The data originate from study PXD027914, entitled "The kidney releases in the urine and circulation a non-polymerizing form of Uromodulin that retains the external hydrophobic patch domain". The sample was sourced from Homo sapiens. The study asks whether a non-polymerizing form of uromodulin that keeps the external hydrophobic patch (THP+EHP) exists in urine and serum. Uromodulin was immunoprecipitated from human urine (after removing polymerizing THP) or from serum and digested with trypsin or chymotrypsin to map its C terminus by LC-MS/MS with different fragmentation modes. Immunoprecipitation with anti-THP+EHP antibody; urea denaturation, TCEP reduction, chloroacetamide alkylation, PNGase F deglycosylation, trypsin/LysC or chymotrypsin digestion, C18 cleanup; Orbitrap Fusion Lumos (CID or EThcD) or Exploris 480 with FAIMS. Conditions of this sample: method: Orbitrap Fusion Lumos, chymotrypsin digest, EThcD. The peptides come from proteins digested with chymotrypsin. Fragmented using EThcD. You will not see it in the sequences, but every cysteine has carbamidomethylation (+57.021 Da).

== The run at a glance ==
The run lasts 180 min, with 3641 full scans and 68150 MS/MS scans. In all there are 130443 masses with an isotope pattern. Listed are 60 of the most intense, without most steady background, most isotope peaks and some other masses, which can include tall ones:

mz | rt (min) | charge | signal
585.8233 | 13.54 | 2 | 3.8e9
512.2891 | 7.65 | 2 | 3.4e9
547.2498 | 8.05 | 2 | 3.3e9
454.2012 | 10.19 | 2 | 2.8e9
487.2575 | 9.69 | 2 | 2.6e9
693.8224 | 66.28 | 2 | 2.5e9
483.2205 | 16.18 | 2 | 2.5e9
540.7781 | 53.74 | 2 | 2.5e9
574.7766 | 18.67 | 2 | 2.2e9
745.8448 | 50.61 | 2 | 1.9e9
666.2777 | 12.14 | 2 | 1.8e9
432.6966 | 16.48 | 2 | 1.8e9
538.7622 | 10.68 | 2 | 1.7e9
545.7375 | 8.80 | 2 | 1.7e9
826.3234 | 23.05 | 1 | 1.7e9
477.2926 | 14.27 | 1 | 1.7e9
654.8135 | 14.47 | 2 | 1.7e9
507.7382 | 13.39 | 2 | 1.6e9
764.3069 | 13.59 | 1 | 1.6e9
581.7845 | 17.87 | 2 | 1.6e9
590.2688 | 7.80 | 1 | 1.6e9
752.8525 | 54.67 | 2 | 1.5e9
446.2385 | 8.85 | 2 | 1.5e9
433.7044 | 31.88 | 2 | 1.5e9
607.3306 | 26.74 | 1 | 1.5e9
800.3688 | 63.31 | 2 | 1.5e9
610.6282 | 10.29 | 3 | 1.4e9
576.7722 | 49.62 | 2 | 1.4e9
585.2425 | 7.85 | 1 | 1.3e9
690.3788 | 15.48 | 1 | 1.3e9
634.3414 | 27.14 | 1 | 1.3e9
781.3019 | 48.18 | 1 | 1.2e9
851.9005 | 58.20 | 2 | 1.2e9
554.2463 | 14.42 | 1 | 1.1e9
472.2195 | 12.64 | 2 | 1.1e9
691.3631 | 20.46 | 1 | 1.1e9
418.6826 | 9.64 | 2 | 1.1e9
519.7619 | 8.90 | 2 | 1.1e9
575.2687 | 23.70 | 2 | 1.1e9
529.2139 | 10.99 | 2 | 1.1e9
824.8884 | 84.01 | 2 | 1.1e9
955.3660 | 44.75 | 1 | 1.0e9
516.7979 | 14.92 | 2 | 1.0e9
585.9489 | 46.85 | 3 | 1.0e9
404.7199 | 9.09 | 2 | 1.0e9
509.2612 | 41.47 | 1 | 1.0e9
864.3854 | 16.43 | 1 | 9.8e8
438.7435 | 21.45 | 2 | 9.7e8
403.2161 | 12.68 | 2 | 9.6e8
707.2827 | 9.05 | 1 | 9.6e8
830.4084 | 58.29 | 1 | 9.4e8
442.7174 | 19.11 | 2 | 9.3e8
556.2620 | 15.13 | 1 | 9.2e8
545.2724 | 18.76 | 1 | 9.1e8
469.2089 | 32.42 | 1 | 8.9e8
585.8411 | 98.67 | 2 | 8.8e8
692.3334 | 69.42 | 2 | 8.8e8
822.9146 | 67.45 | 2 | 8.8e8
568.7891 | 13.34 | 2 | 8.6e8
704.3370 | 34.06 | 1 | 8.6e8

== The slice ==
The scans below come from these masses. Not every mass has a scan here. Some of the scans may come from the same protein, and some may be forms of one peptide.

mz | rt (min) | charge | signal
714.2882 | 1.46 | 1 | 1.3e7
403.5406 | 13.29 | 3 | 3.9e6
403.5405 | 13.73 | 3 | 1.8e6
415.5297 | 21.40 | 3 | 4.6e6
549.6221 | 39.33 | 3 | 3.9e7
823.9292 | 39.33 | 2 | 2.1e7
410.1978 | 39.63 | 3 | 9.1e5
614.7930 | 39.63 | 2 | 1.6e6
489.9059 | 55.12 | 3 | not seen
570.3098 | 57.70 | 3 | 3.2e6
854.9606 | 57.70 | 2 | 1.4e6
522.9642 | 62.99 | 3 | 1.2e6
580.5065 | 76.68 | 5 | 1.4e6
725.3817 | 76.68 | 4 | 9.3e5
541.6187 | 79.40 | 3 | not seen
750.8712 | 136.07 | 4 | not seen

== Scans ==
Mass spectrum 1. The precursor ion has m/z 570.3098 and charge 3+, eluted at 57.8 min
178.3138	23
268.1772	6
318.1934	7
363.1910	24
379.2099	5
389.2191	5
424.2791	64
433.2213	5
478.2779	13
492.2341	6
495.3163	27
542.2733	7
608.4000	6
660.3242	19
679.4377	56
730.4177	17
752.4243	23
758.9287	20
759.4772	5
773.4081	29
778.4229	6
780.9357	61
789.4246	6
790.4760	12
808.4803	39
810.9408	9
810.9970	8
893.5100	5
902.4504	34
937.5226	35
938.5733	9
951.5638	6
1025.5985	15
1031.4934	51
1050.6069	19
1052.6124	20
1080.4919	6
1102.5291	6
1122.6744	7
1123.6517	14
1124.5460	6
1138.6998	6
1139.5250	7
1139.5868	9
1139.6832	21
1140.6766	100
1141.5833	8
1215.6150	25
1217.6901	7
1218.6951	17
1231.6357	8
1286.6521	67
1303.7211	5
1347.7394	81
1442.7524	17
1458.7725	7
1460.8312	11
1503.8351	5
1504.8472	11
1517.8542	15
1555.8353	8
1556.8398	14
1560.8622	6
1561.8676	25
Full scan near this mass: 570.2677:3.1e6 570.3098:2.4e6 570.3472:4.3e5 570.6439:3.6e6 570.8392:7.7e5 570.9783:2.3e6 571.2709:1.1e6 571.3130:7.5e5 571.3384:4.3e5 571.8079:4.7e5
Assigned peaks: c(12) (1347.74), z(12) (1286.65), c(3) (424.28), c(14)^2 (780.94), c(6) (679.44), z(9) (1031.49), c(7) (808.48), c(8) (937.52), z(8) (902.45), z(7) (773.41), c(4) (495.32), z(11) (1215.62), z(3) (363.19), c(13)^2 (752.42), z(6) (660.32), c(9) (1050.61), c(11) (1218.70), z(13) (1442.75), z(14)+H (1556.84), y(11) (1231.64), z(14) (1555.84), y(13) (1458.77), c(11)-H (1217.69), c(14) (1560.86), c(2) (268.18), z(4) (492.23), y(7) (789.42), c(5) (608.40), z(14)^2 (778.42), z(10) (1102.53), c(13) (1503.84), y(3) (379.21)
Suggested sequence: HIRAIAEELAPERGF
Confidence: 0.99
Lower-ranked matches: none close

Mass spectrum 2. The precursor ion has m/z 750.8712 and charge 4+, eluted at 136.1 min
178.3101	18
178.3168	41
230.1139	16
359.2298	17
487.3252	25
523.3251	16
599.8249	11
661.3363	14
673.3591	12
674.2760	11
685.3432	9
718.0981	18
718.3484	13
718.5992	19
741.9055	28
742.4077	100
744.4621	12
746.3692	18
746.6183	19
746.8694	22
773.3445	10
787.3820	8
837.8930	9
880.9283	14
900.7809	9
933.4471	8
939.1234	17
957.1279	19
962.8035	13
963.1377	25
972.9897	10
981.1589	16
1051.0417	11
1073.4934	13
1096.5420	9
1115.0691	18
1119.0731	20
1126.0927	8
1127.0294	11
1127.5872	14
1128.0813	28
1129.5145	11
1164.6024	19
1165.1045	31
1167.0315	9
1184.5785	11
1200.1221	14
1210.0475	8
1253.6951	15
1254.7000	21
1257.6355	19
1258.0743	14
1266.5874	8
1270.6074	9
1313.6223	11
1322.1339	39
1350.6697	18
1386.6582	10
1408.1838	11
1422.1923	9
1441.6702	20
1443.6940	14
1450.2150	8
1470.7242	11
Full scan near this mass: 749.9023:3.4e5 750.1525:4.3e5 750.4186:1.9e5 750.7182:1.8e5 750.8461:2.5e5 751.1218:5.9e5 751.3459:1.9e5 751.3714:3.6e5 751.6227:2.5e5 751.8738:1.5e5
Assigned peaks: c(21)^2 13C (1165.10), c(4) (487.33), c(27)^3 13C (963.14), precursor-NH3^4 13C (746.87), c(21)^2 (1164.60), y(12) (1257.64), precursor-NH3^4 (746.62), b(27)^3 (957.13), c(25)^2 (1350.67), precursor-H2O^4 (746.37), c(20)^2 (1115.07), c(26)^3 (939.12), c(3) (359.23), c(22)^2 (1200.12), c(16)^2 (880.93), c(27)^2 (1443.69), z(24)^2 (1258.07), y(20)^2 (1073.49), c(27)^3 (962.80), c(7) (744.46), z(7) (674.28), z(21)^2 (1129.51), c(19)^2 (1051.04), c(26)^2 (1408.18), c(18)^2 (972.99), z(8) (773.34), z(26)^2 (1386.66), c(25)^3 (900.78), y(16)^2 (837.89), b(26)^3 (933.45)
Suggested sequence: VLEKISGQEVNEAACDIARQVADEGDAL
Confidence: 0.99
Lower-ranked matches: none close

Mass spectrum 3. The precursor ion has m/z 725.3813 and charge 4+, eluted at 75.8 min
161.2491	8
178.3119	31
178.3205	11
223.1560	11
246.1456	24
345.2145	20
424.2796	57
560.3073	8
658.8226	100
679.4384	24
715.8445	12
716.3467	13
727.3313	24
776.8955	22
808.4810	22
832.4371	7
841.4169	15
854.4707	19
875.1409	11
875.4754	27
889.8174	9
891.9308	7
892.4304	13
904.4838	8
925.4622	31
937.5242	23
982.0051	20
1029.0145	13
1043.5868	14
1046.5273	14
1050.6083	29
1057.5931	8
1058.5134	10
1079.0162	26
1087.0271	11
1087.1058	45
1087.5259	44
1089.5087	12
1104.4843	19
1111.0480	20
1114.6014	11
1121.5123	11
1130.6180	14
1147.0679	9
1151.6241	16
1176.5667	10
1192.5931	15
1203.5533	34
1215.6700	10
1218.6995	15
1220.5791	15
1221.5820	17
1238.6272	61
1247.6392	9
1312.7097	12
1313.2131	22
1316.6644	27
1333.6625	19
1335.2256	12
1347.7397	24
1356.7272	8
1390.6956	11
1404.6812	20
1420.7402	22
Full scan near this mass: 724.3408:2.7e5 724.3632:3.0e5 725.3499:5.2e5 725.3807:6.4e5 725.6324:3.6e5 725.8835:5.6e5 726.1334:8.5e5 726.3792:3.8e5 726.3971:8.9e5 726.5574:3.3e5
Relative to scan 1, the neutral mass is about 1189.59 Da heavier. The peaks in common include that scan's c(3), c(6), c(7), c(8), c(9), c(11) and c(12).
Assigned peaks: z(23)^2 (1238.63), c(3) (424.28), c(20)^2 (1087.11), z(17)^2 (925.46), c(9) (1050.61), c(24)^3 (875.48), c(6) (679.44), z(6) (727.33), c(12) (1347.74), c(8) (937.52), z(14)^2 (776.90), c(7) (808.48), c(24)^2 13C (1313.21), z(20)^2 (1111.05), z(18)^2 (982.01), c(15)^2 (854.47), c(21)^2 (1151.62), z(15)^2 (841.42), c(11) (1218.70), z(11) (1192.59), z(19)^2 (1046.53), c(19)^2 (1043.59), c(24)^2 (1312.71), a(2) (223.16), c(22)^2 (1215.67), c(25)^3 (904.48)
Suggested sequence: HIRAIAEELAPERGFLPPASEKHGSW
Confidence: 0.99
Lower-ranked matches: none close

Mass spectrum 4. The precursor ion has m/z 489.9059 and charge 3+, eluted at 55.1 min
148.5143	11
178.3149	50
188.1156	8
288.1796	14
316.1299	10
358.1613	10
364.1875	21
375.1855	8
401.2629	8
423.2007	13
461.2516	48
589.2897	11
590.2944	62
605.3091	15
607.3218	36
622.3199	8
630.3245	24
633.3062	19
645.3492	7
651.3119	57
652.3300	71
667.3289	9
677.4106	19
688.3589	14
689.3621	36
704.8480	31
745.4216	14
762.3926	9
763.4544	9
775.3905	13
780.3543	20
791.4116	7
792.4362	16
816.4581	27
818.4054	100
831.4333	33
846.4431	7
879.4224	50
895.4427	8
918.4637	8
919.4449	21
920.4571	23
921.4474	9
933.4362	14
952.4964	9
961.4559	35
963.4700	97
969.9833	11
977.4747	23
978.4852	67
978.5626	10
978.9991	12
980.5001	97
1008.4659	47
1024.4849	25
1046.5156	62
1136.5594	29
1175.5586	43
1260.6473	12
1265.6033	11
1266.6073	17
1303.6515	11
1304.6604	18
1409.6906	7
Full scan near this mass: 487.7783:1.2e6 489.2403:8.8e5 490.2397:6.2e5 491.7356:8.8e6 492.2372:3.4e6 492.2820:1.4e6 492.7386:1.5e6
Assigned peaks: c(6) (818.41), c(10)^2 (652.33), c(4) (590.29), c(8) (1046.52), z(5) (651.31), z(7) (879.42), c(3) (461.25), z(8) (1008.47), c(9) (1175.56), c(5) (689.36), z(9) (1136.56), y(8) (1024.48), z(6) (780.35), z(10)^2 (633.31), z(10)+H (1266.61), c(7) (933.44), c(5)-H (688.36), z(3) (423.20), c(10) (1303.65), c(4)-H (589.29), z(10) (1265.60), b(2) (316.13), int(EVE) (358.16), y(5) (667.33), y(7) (895.44)
Suggested sequence: WEKEVEDIEKY
Confidence: 0.99
Lower-ranked matches: none close

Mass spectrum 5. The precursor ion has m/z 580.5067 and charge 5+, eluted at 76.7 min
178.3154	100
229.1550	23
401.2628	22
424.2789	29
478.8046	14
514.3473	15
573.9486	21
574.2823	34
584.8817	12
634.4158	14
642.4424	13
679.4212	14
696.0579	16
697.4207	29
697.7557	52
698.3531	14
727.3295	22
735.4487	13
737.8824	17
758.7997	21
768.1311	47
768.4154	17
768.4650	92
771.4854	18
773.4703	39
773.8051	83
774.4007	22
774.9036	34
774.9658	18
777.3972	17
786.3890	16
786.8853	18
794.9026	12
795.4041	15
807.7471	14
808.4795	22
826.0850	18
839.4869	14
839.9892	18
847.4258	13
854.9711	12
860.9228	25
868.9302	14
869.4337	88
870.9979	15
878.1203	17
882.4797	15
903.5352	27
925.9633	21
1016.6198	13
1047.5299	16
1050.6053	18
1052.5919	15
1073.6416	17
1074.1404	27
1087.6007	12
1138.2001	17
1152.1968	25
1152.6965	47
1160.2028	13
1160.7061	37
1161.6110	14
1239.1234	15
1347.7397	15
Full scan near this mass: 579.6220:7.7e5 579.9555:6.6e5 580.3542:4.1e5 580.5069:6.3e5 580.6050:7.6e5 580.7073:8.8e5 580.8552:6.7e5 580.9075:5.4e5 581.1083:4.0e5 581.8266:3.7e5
The same neutral mass as scan 3, at another charge. Shared peaks include that scan's c(3), c(7), c(9), c(12) and z(6).
Assigned peaks: c(3) (424.28), c(7) (808.48), z(6) (727.33), c(9) (1050.61), z(23)^3 (826.09), z(24)^3 (878.12), c(19)^3 (696.06), c(12) (1347.74), y(22)^3 (807.75), b(10)-NH3 (1087.60)
Suggested sequence: HIRAIAEELAPERGFLPPASEKHGSW
Confidence: 0.90
Lower-ranked matches: none close

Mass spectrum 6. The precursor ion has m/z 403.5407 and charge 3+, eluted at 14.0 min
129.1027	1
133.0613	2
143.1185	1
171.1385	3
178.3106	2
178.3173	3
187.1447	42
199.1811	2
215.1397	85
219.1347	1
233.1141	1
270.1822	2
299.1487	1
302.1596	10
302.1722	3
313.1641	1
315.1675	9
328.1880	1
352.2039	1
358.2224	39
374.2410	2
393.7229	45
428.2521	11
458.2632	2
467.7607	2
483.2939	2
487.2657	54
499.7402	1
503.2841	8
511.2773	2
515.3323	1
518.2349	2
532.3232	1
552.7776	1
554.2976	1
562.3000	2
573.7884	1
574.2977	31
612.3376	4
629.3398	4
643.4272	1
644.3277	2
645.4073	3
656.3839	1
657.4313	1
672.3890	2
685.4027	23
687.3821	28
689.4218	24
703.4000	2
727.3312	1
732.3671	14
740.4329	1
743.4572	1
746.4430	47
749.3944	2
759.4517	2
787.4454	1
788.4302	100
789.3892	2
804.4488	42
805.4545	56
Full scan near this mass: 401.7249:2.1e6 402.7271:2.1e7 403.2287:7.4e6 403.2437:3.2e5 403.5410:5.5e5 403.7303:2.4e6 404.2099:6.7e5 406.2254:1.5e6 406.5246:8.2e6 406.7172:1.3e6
Assigned peaks: c(6) (612.34), c(9)^2 (467.76), c(10)^2 (511.28), c(5) (483.29), z(6) (727.33), c(7) (740.43), y(9)^2 (499.74)
Suggested sequence: LPPASEKHGSW
Confidence: 0.90
Lower-ranked matches: none close

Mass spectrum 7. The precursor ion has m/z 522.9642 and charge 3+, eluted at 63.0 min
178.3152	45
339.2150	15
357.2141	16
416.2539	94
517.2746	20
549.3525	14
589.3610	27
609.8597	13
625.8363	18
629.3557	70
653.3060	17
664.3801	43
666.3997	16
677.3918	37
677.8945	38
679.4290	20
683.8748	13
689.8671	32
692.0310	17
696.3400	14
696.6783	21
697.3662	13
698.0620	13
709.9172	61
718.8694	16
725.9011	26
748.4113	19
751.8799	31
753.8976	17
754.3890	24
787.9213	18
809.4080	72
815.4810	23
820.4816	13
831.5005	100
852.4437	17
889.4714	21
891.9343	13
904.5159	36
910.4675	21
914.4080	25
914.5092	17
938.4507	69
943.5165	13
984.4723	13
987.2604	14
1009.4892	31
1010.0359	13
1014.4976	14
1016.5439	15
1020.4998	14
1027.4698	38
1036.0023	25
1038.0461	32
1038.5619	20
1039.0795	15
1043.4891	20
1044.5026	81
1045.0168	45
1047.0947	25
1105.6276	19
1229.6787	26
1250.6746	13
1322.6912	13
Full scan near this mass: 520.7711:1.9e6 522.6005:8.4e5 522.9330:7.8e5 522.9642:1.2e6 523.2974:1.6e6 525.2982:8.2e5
Assigned peaks: c(12)^2 (709.92), c(6) (664.38), z(7) (904.52), z(10) (1229.68), c(9) (1105.63), z(6) (748.41), c(11)^2 (666.40), c(3) (339.22), c(5) (549.35), z(11)^2 (683.87), c(7) (820.48), c(10)^2 (609.86)
Suggested sequence: IAHLPDRREIISF
Confidence: 0.99
Lower-ranked matches: none close

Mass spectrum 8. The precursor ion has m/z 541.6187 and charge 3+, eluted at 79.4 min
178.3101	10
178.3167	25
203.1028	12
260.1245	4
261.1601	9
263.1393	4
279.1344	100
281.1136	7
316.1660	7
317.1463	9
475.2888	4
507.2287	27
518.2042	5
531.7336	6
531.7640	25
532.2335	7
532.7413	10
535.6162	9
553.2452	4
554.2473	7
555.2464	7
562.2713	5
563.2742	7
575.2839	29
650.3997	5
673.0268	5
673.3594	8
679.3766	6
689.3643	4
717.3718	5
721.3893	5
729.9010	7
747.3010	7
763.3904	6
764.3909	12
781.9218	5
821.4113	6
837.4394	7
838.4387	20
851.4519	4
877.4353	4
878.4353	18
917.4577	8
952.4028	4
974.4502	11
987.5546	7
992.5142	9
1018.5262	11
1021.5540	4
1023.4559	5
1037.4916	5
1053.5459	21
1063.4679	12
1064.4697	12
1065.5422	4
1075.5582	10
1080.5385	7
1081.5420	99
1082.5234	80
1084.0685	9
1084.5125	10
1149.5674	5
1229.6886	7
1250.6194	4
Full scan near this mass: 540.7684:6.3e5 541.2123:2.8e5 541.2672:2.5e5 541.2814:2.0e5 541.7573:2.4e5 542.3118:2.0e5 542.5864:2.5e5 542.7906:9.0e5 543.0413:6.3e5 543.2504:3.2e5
Assigned peaks: none made
Suggested sequence: unidentified

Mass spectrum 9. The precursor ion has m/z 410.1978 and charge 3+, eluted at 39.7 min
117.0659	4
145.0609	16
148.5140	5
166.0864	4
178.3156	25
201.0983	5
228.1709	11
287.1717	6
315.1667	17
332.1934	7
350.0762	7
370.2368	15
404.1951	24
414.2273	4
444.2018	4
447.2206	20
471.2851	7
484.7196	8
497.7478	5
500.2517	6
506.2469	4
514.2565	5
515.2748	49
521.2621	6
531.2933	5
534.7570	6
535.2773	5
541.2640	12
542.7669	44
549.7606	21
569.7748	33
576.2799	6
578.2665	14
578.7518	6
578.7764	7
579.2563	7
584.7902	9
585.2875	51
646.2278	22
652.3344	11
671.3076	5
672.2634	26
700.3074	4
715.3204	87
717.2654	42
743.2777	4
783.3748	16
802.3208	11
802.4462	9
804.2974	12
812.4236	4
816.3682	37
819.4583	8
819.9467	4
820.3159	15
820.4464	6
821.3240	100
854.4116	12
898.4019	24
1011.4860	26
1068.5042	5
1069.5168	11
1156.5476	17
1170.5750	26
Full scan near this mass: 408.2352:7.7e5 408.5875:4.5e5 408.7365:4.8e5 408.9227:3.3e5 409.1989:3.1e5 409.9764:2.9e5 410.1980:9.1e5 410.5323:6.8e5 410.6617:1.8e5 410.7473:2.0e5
Assigned peaks: c(7) (715.32), z(4) (515.27), y(9)^2 (542.77), c(8) (816.37), z(8) (1011.49), precursor-H2O^3 (404.20), z(7) (898.40), c(5) (447.22), z(10)+H (1156.55), b(4) (315.17), b(2) (145.06), z(6) (783.37), c(6) (578.27), z(9)+H (1069.52), z(5) (652.33), c(4) (332.19), z(9)^2 (534.76), a(4) (287.17), c(10)^2 (521.26), y(4) (531.29), z(9) (1068.50), y(8)^2 (514.26), z(8)^2 (506.25), a(2) (117.07), z(3) (414.23)
Suggested sequence: GSGLDMHTKPW
Confidence: 0.99
Lower-ranked matches: none close

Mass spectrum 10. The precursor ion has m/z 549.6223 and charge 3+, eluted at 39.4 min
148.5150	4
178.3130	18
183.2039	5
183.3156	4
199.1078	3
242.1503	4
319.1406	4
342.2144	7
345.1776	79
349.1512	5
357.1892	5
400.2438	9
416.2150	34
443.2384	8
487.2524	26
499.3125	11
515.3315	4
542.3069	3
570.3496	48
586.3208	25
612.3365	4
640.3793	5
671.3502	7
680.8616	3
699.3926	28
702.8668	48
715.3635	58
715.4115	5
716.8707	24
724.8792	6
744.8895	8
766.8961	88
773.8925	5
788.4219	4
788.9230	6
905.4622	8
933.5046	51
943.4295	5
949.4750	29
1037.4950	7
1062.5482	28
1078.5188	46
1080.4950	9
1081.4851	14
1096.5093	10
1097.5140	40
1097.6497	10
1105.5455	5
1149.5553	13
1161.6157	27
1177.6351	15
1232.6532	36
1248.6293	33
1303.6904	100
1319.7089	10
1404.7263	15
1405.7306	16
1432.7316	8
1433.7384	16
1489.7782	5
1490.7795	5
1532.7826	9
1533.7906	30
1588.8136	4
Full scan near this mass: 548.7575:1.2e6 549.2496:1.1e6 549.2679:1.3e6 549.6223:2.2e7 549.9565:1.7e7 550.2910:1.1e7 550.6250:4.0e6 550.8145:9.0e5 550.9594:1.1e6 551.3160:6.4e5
Assigned peaks: z(12) (1303.69), c(14)^2 (766.90), c(3) (345.18), c(7) (715.36), z(8) (933.50), c(13)^2 (702.87), z(5) (570.35), c(10) (1078.52), z(11) (1232.65), c(4) (416.22), c(12) (1248.63), c(9) (949.48), z(9) (1062.55), z(6) (699.39), z(10) (1161.62), c(5) (487.25), c(6) (586.32), z(13)^2 (716.87), c(13) 13C (1405.73), z(13)+H (1433.74), y(10) (1177.64), c(13) (1404.73), c(11) (1149.56), z(4) (499.31), y(12) (1319.71), z(3) (400.24), c(14) (1532.78), z(13) (1432.73), y(13)^2 (724.88), y(6) (715.41), y(2)-H2O (242.15), y(4) (515.33), b(2) (199.11)
Suggested sequence: TPEAAVEHPEAVRQL
Confidence: 0.99
Lower-ranked matches: none close

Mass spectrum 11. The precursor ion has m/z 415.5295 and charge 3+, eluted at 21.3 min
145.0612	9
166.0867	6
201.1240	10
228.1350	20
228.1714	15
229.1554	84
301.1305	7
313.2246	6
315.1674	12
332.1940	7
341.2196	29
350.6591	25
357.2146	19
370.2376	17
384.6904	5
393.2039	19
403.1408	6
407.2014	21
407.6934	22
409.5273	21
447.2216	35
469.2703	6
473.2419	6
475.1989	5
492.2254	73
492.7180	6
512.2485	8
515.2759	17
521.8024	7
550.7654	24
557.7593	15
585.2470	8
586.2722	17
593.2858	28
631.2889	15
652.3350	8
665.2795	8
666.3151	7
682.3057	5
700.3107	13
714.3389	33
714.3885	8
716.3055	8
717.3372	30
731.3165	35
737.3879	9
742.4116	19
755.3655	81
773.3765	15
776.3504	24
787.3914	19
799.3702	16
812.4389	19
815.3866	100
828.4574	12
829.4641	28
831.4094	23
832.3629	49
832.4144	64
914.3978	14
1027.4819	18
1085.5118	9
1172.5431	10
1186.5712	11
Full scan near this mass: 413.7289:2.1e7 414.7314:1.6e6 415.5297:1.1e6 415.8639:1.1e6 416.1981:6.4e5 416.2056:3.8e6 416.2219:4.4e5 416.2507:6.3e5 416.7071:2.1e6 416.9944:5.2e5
Relative to scan 9, the neutral mass is about 16.00 Da heavier. The peaks in common include scan 9's b(2), b(4), c(4), c(5), z(4) and z(5). Shifted by that mass, divided by the ion's charge: that scan's c(7) to 731.32, c(8) to 832.36, y(9)^2 to 550.77, z(6) to 799.37, z(7) to 914.40.
Assigned peaks: y(6) (815.39), c(8) (832.36), c(7) (731.32), c(5) (447.22), y(9)^2 (550.77), precursor-H2O^3 (409.53), z(8) (1027.48), z(4) (515.28), z(10)^2 (586.27), z(6) (799.37), z(7) (914.40), b(4) (315.17), z(10)+H (1172.54), b(2) (145.06), z(9)+H (1085.51), z(5) (652.34), c(4) (332.19)
Suggested sequence: GSGLDM[Oxidation]HTKPW
Confidence: 0.99
Lower-ranked matches: none close

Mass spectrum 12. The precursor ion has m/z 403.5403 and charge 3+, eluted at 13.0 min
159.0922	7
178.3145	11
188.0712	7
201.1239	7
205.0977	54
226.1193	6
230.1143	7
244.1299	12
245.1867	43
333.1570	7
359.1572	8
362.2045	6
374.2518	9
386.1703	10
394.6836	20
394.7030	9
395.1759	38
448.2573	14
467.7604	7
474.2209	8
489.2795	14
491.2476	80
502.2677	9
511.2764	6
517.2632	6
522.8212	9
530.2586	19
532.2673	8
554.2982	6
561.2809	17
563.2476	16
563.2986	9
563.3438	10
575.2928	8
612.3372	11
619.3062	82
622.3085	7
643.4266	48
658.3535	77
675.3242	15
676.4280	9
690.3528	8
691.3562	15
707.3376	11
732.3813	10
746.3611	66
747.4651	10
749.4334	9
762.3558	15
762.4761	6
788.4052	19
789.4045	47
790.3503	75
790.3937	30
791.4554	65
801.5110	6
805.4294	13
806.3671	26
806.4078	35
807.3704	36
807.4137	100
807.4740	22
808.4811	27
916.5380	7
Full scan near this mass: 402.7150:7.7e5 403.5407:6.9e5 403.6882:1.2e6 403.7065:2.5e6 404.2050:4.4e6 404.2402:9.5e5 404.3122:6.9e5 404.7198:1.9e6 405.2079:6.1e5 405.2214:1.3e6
The same precursor as scan 6. Recurring here: that scan's c(6), c(9)^2 and c(10)^2.
Assigned peaks: y(1) (205.10), b(5)-H2O (448.26), c(6) (612.34), c(9)^2 (467.76), imm W (159.09), c(10)^2 (511.28), b(7)^2 (362.20)
Suggested sequence: LPPASEKHGSW
Confidence: 0.70
Lower-ranked matches: another sequence or form, probability 0.30

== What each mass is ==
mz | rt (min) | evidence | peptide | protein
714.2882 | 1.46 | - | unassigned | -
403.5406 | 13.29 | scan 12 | LPPASEKHGSW (uncertain) | BHMT (or a close relative), if the peptide is right
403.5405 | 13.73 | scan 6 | LPPASEKHGSW | BHMT (or a close relative)
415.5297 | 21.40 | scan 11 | GSGLDM[Oxidation]HTKPW | BHMT (or a close relative)
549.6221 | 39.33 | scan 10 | TPEAAVEHPEAVRQL | BHMT
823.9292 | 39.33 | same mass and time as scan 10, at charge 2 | TPEAAVEHPEAVRQL | BHMT
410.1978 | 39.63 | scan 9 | GSGLDMHTKPW | BHMT (or a close relative)
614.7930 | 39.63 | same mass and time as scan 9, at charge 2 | GSGLDMHTKPW | BHMT (or a close relative)
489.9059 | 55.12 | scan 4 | WEKEVEDIEKY | PCK1
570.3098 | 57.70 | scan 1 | HIRAIAEELAPERGF | BHMT (or a close relative)
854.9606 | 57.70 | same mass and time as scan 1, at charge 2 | HIRAIAEELAPERGF | BHMT (or a close relative)
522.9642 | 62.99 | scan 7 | IAHLPDRREIISF | PCK1
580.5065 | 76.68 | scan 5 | HIRAIAEELAPERGFLPPASEKHGSW | BHMT (or a close relative)
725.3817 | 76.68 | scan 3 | HIRAIAEELAPERGFLPPASEKHGSW | BHMT (or a close relative)
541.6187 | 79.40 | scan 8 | unassigned | -
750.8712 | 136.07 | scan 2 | VLEKISGQEVNEAACDIARQVADEGDAL | BHMT

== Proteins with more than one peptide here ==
- Scans 1, 2, 3, 5, 6, 9, 10 and 11: 6 peptides of Betaine--homocysteine S-methyltransferase 1 (BHMT, Q93088). These scans cover residues 45-59, 90-117 and 306-342 of its 406 residues. 4 of the peptides could also come from a close relative. Scan 12 may belong here too.
- Scans 4 and 7: 2 peptides of Phosphoenolpyruvate carboxykinase, cytosolic [GTP] (PCK1, P35558). These scans cover residues 219-231 and 585-595 of its 622 residues.